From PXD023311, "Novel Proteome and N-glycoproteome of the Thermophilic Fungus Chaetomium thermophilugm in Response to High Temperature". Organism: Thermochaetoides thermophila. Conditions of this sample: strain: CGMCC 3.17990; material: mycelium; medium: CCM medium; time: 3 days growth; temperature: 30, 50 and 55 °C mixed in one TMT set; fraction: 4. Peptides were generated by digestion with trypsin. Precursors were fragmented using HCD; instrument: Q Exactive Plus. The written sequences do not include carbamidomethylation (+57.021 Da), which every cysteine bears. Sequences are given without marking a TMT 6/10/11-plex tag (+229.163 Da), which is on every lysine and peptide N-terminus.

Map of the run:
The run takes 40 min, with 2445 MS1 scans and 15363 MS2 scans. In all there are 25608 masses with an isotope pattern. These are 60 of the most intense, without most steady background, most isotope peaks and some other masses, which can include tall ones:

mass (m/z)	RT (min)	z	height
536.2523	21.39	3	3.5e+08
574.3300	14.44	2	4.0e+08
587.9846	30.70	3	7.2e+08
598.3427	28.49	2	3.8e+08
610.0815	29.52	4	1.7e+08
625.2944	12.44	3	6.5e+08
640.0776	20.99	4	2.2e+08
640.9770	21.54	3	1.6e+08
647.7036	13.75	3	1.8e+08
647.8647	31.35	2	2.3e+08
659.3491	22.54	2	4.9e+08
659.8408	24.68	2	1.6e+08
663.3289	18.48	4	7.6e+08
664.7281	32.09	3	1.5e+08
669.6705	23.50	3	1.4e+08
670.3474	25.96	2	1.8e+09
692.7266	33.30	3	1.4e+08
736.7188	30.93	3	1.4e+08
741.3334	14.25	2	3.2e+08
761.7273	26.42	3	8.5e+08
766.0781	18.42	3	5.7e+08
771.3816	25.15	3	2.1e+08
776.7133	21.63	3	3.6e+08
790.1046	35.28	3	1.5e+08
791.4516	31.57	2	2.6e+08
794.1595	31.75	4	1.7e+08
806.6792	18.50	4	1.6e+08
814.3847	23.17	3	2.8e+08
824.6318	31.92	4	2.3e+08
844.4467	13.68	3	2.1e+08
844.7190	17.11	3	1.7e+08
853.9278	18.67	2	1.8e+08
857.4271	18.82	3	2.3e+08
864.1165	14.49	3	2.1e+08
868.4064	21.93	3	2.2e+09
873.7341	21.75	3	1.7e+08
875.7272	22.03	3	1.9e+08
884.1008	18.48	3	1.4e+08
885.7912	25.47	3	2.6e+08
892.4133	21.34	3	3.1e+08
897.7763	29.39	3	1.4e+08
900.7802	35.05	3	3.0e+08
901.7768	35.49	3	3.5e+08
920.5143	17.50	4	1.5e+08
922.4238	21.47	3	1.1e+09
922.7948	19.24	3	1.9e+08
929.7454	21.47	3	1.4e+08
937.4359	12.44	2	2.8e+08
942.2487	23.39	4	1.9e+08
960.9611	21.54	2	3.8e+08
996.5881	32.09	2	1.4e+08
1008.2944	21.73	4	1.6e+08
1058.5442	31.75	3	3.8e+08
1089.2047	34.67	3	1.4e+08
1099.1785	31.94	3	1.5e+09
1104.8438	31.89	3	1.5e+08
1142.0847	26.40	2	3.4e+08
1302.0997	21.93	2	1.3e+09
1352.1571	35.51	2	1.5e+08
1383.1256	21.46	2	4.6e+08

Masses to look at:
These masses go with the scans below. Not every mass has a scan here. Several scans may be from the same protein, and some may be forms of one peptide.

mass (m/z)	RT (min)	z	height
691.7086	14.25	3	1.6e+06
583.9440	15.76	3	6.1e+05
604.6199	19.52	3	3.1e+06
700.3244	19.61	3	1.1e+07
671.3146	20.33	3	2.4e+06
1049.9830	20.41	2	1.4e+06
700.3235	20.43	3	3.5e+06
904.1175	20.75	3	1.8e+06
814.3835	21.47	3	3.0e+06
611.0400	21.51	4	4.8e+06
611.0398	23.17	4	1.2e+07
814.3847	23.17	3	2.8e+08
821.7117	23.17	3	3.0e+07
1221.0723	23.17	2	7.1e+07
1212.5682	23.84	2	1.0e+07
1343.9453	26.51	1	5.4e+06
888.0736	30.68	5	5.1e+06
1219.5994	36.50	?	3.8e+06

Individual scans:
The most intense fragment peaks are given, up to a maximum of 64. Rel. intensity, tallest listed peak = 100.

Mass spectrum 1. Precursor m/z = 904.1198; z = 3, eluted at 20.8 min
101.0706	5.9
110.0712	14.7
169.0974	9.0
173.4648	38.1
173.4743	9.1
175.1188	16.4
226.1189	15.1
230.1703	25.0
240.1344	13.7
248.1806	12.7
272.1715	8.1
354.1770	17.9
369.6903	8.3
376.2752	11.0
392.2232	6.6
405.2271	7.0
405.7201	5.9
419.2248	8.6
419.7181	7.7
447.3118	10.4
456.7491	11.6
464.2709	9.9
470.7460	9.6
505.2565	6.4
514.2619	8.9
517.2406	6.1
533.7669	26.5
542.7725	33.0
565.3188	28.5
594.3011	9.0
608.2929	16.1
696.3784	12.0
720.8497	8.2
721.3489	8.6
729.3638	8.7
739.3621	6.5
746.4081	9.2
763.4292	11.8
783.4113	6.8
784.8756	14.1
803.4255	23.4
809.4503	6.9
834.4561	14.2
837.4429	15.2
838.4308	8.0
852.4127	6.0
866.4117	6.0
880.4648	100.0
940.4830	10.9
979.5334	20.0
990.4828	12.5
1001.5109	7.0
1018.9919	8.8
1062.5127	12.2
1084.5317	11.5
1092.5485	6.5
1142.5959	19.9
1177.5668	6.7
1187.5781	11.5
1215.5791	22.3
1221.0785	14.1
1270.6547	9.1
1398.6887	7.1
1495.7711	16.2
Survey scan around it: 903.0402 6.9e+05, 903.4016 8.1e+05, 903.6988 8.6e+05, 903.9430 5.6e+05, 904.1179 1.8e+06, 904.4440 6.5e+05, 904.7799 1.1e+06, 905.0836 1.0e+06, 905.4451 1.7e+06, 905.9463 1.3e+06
Candidate peptides:
1. AQGPYGHSGMPQQYVPSPAQQPR, probability 99%
From: Uncharacterized protein (CTHT_0016300, G0S281, Chaetomium thermophilum)
Matched peaks:
ion	m/z
y8	880.4648
b9^2+	542.7725
b9-H2O^2+	533.7669
intact tag	230.1703
b6	803.4255
b10	1215.5791
y9	979.5334
y10	1142.5959
int. PQQ	354.1770
y1	175.1188
y13	1495.7711
b10^2+	608.2929
int. PQ	226.1189
immonium H	110.0712
b13^2+	784.8756
y6	696.3784
a10	1187.5781
b9	1084.5317
b7	940.4830
b7^2+	470.7460
b5	746.4081
y11	1270.6547
int. PA	169.0974
b8^2+	514.2619
b12^2+ isotope	721.3489
b12^2+	720.8497
y2	272.1715
y7	783.4113
b8-H2O^2+	505.2565
int. PQQY	517.2406
b14^2+	866.4117
immonium Q	101.0706

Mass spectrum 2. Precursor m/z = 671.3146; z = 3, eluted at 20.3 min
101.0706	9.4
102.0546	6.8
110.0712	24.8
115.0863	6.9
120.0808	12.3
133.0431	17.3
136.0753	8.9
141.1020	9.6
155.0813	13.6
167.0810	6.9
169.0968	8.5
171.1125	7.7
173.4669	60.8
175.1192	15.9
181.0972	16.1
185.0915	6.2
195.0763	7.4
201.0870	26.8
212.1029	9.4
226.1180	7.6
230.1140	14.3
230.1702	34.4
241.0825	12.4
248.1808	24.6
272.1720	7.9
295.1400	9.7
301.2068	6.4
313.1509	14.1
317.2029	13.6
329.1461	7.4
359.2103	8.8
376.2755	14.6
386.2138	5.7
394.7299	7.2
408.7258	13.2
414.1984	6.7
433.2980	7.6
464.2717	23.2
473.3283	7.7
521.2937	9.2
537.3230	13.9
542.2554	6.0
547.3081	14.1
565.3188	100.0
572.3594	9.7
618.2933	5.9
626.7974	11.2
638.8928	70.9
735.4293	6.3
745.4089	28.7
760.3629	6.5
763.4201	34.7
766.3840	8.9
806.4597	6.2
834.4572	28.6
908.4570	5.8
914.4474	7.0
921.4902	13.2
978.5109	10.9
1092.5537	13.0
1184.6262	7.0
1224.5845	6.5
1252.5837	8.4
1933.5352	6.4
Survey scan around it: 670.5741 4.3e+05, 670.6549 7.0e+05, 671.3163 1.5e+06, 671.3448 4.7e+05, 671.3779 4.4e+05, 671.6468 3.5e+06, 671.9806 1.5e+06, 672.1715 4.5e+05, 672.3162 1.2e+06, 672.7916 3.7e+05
Candidate peptides:
1. SFTPTASGNCPSQTQEA, probability 99%
From: Glucoamylase (CTHT_0002240, G0RZA2, Chaetomium thermophilum)
Matched peaks:
ion	m/z
b3	565.3188
b5	763.4201
intact tag	230.1702
b5-H2O	745.4089
b6	834.4572
y2-H2O	201.0870
b2	464.2717
immonium C(cam)	133.0431
int. PSQ	313.1509
b3-H2O	547.3081
a3	537.3230
b1	317.2029
b7	921.4902
b9	1092.5537
immonium F	120.0808
b8	978.5109
int. PSQ-H2O	295.1400
immonium Q	101.0706
b10	1252.5837
y3-H2O	329.1461
immonium E	102.0546
int. PSQT	414.1984
a10	1224.5845
a5	735.4293
a6	806.4597
int. PSQTQ	542.2554

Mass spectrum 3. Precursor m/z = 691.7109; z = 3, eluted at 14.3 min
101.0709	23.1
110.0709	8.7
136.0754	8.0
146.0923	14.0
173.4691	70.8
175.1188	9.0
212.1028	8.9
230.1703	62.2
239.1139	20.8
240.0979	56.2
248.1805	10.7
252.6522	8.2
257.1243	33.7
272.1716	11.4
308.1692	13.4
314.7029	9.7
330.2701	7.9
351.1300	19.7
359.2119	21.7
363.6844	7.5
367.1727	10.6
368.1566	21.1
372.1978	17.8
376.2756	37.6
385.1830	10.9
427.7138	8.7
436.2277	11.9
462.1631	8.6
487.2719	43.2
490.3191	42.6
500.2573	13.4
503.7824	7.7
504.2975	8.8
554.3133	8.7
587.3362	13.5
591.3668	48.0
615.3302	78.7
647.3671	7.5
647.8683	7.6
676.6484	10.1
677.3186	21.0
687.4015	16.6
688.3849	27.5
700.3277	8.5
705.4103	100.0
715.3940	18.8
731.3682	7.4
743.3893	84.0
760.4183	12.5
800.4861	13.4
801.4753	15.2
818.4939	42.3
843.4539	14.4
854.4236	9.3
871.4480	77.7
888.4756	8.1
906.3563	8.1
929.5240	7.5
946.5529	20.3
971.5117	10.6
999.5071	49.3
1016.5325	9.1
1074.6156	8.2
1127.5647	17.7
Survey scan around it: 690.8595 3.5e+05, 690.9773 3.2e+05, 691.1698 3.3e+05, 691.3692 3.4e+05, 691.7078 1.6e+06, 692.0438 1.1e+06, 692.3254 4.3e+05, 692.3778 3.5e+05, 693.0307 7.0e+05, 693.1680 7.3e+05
Candidate peptides:
1. EQQQQQQQLNTNK, probability 99%
From: Uncharacterized protein (CTHT_0063810, G0SEH9, Chaetomium thermophilum)
Matched peaks:
ion	m/z
y4	705.4103
b4	743.3893
b3	615.3302
b5	871.4480
intact tag	230.1703
b6	999.5071
y3	591.3668
b2	487.2719
y2	490.3191
y5	818.4939
y1	376.2756
int. QQ	257.1243
y4-NH3	688.3849
immonium Q	101.0709
b1	359.2119
y6	946.5529
a4	715.3940
b7	1127.5647
y4-H2O	687.4015
y5-NH3	801.4753
a5	843.4539
a3	587.3362
y5-H2O	800.4861
int. QQQ	385.1830
a6	971.5117
b5-NH3	854.4236
y7	1074.6156
y6-NH3	929.5240

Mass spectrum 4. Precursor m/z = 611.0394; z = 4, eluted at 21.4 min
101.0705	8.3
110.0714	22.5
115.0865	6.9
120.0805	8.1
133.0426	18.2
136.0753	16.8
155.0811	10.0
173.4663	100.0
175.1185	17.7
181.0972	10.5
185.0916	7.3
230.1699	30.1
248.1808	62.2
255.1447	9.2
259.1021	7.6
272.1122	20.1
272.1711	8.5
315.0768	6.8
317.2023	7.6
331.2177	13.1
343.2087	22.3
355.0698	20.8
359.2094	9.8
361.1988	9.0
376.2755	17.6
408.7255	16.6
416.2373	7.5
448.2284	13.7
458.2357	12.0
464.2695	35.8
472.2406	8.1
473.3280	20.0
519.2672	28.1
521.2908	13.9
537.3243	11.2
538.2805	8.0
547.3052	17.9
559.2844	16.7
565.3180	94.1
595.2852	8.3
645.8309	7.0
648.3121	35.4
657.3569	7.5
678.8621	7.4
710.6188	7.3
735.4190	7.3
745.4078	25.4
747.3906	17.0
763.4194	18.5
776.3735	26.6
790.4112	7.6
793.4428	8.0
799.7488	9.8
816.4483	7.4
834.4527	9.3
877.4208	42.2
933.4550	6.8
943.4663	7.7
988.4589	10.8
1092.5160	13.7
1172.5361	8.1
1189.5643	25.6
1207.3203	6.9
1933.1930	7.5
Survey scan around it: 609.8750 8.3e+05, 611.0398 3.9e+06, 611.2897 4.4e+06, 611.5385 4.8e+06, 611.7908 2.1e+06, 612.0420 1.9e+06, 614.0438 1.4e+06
Compared with scan 2, the neutral mass is about 429.21 Da heavier. The peaks in common include that scan's b1, b2, b3, b5 and b6.
Candidate peptides:
1. SFTPTASGNCPSQTQEASWR, probability 99%
From: Glucoamylase (CTHT_0002240, G0RZA2, Chaetomium thermophilum)
Matched peaks:
ion	m/z
b3	565.3180
y7	877.4208
b2	464.2695
y5	648.3121
intact tag	230.1699
y4	519.2672
y6	776.3735
y10	1189.5643
b5-H2O	745.4078
b5	763.4194
immonium C(cam)	133.0426
b3-H2O	547.3052
y1	175.1185
y9	1092.5160
y3	448.2284
a3	537.3243
y8-NH3	988.4589
b6	834.4527
y2	361.1988
y10^2+	595.2852
immonium Q	101.0705
immonium F	120.0805
y10-NH3	1172.5361
int. SGN	259.1021
b1	317.2023
b6-H2O	816.4483
int. PS	185.0916

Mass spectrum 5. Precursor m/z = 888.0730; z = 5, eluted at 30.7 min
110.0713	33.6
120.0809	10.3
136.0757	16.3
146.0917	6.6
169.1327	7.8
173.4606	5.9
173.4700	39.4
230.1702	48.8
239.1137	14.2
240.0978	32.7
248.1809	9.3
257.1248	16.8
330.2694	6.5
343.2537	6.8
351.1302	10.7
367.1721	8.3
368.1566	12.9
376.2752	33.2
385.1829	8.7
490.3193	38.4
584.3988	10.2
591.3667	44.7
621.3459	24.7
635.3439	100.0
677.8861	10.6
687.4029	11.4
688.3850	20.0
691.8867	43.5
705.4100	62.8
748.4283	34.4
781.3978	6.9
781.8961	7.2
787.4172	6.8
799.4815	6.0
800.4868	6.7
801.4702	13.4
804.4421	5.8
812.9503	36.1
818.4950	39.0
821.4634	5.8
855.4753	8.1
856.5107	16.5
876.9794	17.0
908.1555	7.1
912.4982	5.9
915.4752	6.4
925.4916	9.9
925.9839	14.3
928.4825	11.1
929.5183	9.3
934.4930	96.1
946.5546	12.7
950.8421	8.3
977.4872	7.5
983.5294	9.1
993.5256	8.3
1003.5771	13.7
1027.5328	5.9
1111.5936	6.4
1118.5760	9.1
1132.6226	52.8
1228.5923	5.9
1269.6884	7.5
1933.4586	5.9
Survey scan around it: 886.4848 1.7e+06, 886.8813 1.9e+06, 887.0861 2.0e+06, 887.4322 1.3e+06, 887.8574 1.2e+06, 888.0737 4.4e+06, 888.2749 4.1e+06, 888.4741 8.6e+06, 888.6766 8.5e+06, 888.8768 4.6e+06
Compared with scan 3, this peptide measures about 2363.22 Da heavier. Recurring here: scan 3's y1, y2, y3, y4, y5 and y6.
Candidate peptides:
1. LLQSQGFEHILEQDPVGDKEQQQQQQQLNTNK, probability 99%
From: Uncharacterized protein (CTHT_0063810, G0SEH9, Chaetomium thermophilum)
Matched peaks:
ion	m/z
b9^2+	635.3439
b14^2+	934.4930
y4	705.4100
b8	1132.6226
intact tag	230.1702
y3	591.3667
b10^2+	691.8867
y5	818.4950
y2	490.3193
b12^2+	812.9503
b11^2+	748.4283
immonium H	110.0713
y1	376.2752
y4-NH3	688.3850
b13^2+	876.9794
int. QQ	257.1248
b6	856.5107
b14-NH3^2+	925.9839
b7	1003.5771
y5-NH3	801.4702
y6	946.5546
y4-H2O	687.4029
immonium F	120.0809
b3	584.3988
b14-H2O^2+	925.4916
y6-NH3	929.5183
b18^2+	1118.5760
int. QQQ	385.1829
b22^3+	993.5256
b21^3+	950.8421
int. PVGDKE	855.4753
b9	1269.6884
b20^3+	908.1555
b1	343.2537
y5-H2O	800.4868
b5	799.4815
b12-NH3^2+	804.4421

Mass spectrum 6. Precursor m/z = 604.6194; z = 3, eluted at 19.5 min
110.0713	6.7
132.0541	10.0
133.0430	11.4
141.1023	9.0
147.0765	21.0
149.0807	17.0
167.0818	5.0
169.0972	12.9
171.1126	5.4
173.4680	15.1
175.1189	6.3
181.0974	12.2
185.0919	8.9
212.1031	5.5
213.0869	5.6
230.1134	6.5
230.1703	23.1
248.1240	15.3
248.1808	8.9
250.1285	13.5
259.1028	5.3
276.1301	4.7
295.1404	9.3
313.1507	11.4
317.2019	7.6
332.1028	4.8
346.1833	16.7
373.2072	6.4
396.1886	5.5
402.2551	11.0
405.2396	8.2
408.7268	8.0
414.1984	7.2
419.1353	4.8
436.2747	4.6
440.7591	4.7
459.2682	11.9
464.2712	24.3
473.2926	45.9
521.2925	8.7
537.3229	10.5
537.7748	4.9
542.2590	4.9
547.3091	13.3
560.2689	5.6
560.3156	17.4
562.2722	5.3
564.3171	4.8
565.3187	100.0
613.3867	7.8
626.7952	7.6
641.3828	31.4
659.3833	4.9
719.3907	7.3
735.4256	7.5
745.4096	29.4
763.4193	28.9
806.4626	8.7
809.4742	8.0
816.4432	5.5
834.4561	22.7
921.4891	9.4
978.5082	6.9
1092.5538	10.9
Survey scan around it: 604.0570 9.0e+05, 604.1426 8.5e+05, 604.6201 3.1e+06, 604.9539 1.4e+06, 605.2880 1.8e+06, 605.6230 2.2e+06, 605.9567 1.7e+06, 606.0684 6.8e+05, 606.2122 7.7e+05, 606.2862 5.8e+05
Compared with scan 2, this peptide measures about 200.09 Da lighter. Recurring here: scan 2's b1, b2, b3, b5, b6, b7, b8 and b9.
Candidate peptides:
1. SFTPTASGNCPSQTQ, probability 99%
From: Glucoamylase (CTHT_0002240, G0RZA2, Chaetomium thermophilum)
Matched peaks:
ion	m/z
b3	565.3187
b5-H2O	745.4096
b5	763.4193
b2	464.2712
intact tag	230.1703
b6	834.4561
y1	147.0765
y2	248.1240
b3-H2O	547.3091
int. PSQ	313.1507
immonium C(cam)	133.0430
b9	1092.5538
a3	537.3229
b7	921.4891
int. PSQ-H2O	295.1404
int. PS	185.0919
a6	806.4626
b1	317.2019
a5	735.4256
int. PSQT	414.1984
b8	978.5082
y2-H2O	230.1134
y5	560.2689
b6-H2O	816.4432
int. SGN	259.1028
int. PS-H2O	167.0818
y5-H2O	542.2590
int. SGNC	419.1353
int. GNC	332.1028
a2	436.2747

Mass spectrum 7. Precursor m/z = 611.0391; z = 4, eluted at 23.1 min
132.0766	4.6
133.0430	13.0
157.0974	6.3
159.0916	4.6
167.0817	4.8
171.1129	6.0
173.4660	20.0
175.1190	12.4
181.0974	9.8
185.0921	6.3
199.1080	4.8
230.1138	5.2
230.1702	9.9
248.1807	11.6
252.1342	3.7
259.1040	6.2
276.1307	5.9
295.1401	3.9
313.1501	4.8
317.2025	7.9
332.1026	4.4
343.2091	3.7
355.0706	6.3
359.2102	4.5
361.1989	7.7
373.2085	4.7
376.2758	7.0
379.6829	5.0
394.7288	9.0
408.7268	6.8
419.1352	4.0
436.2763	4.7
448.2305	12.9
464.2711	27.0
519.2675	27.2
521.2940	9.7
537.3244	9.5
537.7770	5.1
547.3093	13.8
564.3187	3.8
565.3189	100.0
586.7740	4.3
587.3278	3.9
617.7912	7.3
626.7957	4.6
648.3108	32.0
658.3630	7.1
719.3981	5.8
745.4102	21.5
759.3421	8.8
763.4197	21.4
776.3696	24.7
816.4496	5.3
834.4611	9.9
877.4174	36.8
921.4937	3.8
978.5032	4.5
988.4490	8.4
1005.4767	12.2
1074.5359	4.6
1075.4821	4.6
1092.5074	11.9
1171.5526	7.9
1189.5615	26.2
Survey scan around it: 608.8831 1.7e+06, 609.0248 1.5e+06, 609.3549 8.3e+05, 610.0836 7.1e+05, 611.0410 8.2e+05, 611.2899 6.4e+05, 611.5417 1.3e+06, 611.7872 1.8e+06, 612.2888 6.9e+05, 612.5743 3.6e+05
The same precursor as scan 4, but 2 min later. Shared peaks include scan 4's y2, y3, y4, y5, y6, y7, y9 and y10.
Candidate peptides:
1. SFTPTASGNCPSQTQEASWR, probability 99%
From: Glucoamylase (CTHT_0002240, G0RZA2, Chaetomium thermophilum)
Matched peaks:
ion	m/z
b3	565.3189
y7	877.4174
y5	648.3108
y4	519.2675
b2	464.2711
y10	1189.5615
y6	776.3696
b5-H2O	745.4102
b5	763.4197
b3-H2O	547.3093
immonium C(cam)	133.0430
y3	448.2305
y1	175.1190
y8	1005.4767
y9	1092.5074
intact tag	230.1702
b6	834.4611
int. TP-H2O	181.0974
a3	537.3244
y6-NH3	759.3421
y8-NH3	988.4490
b1	317.2025
y10-H2O	1171.5526
y2	361.1989
int. PS-CO	157.0974
int. PS	185.0921
int. SGN	259.1040
int. TP-CO	171.1129
b6-H2O	816.4496
int. QT	230.1138
y6-H2O^2+	379.6829
int. PSQ	313.1501
int. PS-H2O	167.0817
int. TP	199.1080
a2	436.2763
b9-H2O	1074.5359
immonium W	159.0916
y9-NH3	1075.4821
b8	978.5032
int. GNC	332.1026
y10-NH3^2+	586.7740
int. SGNC	419.1352
int. PSQ-H2O	295.1401
b7	921.4937

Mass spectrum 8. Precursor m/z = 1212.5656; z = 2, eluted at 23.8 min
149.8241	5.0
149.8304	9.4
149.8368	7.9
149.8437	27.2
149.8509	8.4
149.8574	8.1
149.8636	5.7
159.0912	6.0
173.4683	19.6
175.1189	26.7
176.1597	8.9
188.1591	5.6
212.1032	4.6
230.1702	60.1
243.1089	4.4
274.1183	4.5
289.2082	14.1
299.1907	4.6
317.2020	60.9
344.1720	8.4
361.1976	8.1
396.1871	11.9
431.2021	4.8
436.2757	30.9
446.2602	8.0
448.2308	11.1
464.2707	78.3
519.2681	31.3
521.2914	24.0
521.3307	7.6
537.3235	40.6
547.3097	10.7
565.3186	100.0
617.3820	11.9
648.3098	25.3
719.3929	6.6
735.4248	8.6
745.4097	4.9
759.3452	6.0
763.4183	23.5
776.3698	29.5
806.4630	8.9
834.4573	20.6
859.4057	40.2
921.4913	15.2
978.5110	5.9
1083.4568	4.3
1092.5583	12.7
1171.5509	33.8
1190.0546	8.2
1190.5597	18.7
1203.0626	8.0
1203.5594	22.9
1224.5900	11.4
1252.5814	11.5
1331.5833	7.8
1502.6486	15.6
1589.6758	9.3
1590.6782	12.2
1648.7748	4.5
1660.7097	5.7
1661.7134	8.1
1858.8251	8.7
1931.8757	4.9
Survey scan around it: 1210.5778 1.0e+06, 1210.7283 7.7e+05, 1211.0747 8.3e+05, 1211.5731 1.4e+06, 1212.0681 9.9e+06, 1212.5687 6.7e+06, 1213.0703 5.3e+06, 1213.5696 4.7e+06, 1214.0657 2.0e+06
Relative to scan 7, this peptide measures about 17.01 Da lighter. The peaks in common include that scan's b7, b8, y1, y2, y3, y4, y5 and y6.
Candidate peptides:
1. SFTPTASGNCPSQ[-17.0265]TQEASWR, probability 65%
2. SFTPTASGNCPSQTQ[-17.0265]EASWR, probability 5%
From: Glucoamylase (CTHT_0002240, G0RZA2, Chaetomium thermophilum), if the peptide is right
Matched peaks, assuming the first:
ion	m/z
b3	565.3186
b2	464.2707
b1	317.2020
intact tag	230.1702
a3	537.3235
y7-H2O	859.4057
y4	519.2681
a2	436.2757
y6	776.3698
y1	175.1189
y5	648.3098
b5	763.4183
p-H2O^2+	1203.5594
b6	834.4573
b7	921.4913
a1	289.2082
b9	1092.5583
y14	1590.6782
b10	1252.5814
a10	1224.5900
y3	448.2308
b3-H2O	547.3097
a6	806.4630
a5	735.4248
y2-NH3	344.1720
y15	1661.7134
y2	361.1976
b2-H2O	446.2602
immonium W	159.0912
y6-NH3	759.3452
b8	978.5110
b5-H2O	745.4097
y3-NH3	431.2021
int. SW	274.1183

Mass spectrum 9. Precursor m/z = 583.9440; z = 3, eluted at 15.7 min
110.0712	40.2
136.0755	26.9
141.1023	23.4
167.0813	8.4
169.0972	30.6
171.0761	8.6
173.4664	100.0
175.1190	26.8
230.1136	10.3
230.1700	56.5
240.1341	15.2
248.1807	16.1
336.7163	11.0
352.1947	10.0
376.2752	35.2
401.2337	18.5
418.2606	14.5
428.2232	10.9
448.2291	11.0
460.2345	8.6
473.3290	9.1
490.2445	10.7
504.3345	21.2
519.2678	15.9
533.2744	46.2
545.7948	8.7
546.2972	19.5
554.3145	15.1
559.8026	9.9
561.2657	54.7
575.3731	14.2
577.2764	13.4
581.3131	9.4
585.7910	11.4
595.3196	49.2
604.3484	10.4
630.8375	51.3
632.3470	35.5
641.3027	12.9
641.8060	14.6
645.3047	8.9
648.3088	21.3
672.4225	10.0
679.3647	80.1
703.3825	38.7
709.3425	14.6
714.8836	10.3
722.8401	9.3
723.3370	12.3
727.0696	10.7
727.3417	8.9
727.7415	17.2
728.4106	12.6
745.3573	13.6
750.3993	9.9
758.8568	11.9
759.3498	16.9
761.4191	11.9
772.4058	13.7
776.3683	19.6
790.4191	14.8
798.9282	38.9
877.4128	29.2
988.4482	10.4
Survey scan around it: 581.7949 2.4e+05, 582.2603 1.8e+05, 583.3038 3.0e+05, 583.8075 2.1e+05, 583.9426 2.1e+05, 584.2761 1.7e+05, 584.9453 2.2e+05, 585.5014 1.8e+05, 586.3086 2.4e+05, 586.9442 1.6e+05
Against scan 7, this peptide measures about 691.32 Da lighter. Shared peaks include that scan's y1, y3, y4, y5, y6 and y7.
Candidate peptides:
1. GNCPSQTQEASWR, probability 99%
From: Glucoamylase (CTHT_0002240, G0RZA2, Chaetomium thermophilum)
Matched peaks:
ion	m/z
intact tag	230.1700
b3	561.2657
a3	533.2744
y7	877.4128
y1	175.1190
y5	648.3088
y6	776.3683
b2	401.2337
y6-NH3	759.3498
y4	519.2678
b5	745.3573
y3	448.2291
y8-NH3	988.4482
b5-H2O	727.3417

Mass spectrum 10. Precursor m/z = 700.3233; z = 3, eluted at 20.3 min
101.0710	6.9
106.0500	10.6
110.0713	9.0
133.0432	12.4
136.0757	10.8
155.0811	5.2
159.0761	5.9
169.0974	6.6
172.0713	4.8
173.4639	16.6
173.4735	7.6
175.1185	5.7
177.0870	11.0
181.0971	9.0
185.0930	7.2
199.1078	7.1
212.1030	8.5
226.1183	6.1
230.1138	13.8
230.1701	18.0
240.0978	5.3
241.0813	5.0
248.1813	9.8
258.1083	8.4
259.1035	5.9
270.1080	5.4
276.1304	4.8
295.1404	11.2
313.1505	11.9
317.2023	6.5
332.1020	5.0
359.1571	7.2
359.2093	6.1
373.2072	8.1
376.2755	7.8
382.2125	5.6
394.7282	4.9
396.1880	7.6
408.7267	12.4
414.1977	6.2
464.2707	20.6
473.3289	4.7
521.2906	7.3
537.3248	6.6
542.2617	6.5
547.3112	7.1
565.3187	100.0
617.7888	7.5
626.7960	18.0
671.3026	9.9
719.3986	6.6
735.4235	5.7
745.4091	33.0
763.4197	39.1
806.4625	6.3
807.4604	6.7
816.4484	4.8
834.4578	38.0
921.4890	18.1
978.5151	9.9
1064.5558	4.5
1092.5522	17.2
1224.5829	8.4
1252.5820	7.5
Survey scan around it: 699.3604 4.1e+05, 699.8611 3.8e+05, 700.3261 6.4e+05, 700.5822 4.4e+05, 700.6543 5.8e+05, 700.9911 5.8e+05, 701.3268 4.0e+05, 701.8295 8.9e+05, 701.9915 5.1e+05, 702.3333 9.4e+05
Compared with scan 2, this peptide measures about 87.03 Da heavier. The peaks in common include that scan's b2, b3, b5, b6, b7, b8, b9 and b10.
Candidate peptides:
1. SFTPTASGNCPSQTQEAS, probability 99%
From: Glucoamylase (CTHT_0002240, G0RZA2, Chaetomium thermophilum)
Matched peaks:
ion	m/z
b3	565.3187
b5	763.4197
b6	834.4578
b5-H2O	745.4091
b2	464.2707
b7	921.4890
intact tag	230.1701
b9	1092.5522
int. QT	230.1138
immonium C(cam)	133.0432
int. PSQ	313.1505
int. PSQ-H2O	295.1404
y2	177.0870
y1	106.0500
b8	978.5151
int. PSQTQE	671.3026
int. TP-H2O	181.0971
int. QT-H2O	212.1030
int. QE	258.1083
a10	1224.5829
b10	1252.5820
int. TQE	359.1571
int. PS	185.0930
int. TP	199.1078
b3-H2O	547.3112
immonium Q	101.0710
a3	537.3248
b1	317.2023
a6	806.4625
int. PSQT	414.1977
int. SGN	259.1035
y2-H2O	159.0761
a5	735.4235
int. QE-H2O	240.0978
int. GNC	332.1020
int. GN	172.0713
b6-H2O	816.4484
a9	1064.5558

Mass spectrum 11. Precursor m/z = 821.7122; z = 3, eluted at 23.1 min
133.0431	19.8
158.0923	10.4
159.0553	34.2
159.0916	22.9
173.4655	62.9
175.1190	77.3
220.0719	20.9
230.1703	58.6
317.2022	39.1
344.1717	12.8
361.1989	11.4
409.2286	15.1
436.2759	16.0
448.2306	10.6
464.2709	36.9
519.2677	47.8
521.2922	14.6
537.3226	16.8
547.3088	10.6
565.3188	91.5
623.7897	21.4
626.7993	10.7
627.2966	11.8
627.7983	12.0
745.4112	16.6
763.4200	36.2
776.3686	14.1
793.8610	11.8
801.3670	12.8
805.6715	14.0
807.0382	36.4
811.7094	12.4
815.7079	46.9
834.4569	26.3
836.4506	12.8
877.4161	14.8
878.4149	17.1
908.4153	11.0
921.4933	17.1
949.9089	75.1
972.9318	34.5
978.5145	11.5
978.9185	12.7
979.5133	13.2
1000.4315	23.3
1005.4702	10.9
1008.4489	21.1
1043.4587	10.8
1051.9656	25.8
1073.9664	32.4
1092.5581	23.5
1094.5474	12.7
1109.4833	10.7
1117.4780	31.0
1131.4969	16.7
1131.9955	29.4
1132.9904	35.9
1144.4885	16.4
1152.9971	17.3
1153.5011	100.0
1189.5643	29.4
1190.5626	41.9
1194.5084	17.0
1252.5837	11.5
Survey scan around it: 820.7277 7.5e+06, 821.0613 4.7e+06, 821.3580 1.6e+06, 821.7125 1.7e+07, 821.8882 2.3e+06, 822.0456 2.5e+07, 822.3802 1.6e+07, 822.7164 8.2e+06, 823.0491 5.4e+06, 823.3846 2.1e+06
Candidate peptides: unassigned

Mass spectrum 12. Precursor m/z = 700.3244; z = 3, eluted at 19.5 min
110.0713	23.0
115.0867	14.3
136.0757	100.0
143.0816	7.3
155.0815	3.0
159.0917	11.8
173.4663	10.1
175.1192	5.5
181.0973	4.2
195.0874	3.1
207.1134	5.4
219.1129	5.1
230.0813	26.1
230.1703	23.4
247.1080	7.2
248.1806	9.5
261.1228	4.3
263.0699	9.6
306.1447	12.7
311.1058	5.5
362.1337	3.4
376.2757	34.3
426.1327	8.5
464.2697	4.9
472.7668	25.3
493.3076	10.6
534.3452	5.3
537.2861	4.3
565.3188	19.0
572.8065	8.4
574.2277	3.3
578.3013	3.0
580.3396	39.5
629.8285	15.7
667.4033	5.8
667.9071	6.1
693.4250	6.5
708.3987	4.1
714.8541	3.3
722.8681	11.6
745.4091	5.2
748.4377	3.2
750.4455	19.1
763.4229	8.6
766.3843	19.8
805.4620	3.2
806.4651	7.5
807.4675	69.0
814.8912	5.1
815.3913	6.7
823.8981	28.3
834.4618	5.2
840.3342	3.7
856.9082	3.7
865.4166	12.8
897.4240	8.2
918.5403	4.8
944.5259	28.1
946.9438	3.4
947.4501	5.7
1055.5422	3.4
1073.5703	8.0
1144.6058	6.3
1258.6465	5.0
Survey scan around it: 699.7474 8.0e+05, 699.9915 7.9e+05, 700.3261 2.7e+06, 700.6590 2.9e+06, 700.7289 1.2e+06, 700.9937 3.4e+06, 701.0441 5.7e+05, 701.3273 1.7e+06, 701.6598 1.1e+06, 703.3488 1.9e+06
Same precursor as scan 10. Recurring here: that scan's b2, b3, b5 and b6.
Candidate peptides:
1. SFTPTASGNCPSQTQEAS, probability 60%
From: Glucoamylase (CTHT_0002240, G0RZA2, Chaetomium thermophilum), if the peptide is right
Matched peaks:
ion	m/z
intact tag	230.1703
b3	565.3188
b5	763.4229
a6	806.4651
b6	834.4618
b5-H2O	745.4091
b2	464.2697

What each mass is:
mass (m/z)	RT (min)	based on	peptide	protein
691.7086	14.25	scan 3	EQQQQQQQLNTNK	Uncharacterized protein (G0SEH9)
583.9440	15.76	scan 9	GNCPSQTQEASWR	Glucoamylase (G0RZA2)
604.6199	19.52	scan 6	SFTPTASGNCPSQTQ	Glucoamylase (G0RZA2)
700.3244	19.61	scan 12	SFTPTASGNCPSQTQEAS (uncertain)	Glucoamylase (G0RZA2), if the peptide is right
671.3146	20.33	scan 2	SFTPTASGNCPSQTQEA	Glucoamylase (G0RZA2)
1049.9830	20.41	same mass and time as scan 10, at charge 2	SFTPTASGNCPSQTQEAS	Glucoamylase (G0RZA2)
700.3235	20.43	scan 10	SFTPTASGNCPSQTQEAS	Glucoamylase (G0RZA2)
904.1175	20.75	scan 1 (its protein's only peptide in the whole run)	AQGPYGHSGMPQQYVPSPAQQPR	Uncharacterized protein (G0S281) (rests on one peptide)
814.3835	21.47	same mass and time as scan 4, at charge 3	SFTPTASGNCPSQTQEASWR	Glucoamylase (G0RZA2)
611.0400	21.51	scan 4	SFTPTASGNCPSQTQEASWR	Glucoamylase (G0RZA2)
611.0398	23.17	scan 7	SFTPTASGNCPSQTQEASWR	Glucoamylase (G0RZA2)
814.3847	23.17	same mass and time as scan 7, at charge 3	SFTPTASGNCPSQTQEASWR	Glucoamylase (G0RZA2)
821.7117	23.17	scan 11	unknown	-
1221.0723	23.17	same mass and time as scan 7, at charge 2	SFTPTASGNCPSQTQEASWR	Glucoamylase (G0RZA2)
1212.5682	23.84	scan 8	SFTPTASGNCPSQ[-17.0265]TQEASWR (uncertain)	Glucoamylase (G0RZA2), if the peptide is right
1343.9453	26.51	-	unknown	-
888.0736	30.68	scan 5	LLQSQGFEHILEQDPVGDKEQQQQQQQLNTNK	Uncharacterized protein (G0SEH9)
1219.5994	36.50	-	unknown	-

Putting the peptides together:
- Scans 2, 4, 6, 7, 9 and 10: 5 peptides of Glucoamylase (CTHT_0002240, G0RZA2, Chaetomium thermophilum). These scans cover residues 648-667 of its 667 residues. Scans 8 and 12 may belong here too.
- Scans 3 and 5: 2 peptides of Uncharacterized protein (CTHT_0063810, G0SEH9, Chaetomium thermophilum). These scans cover residues 389-420 of its 653 residues.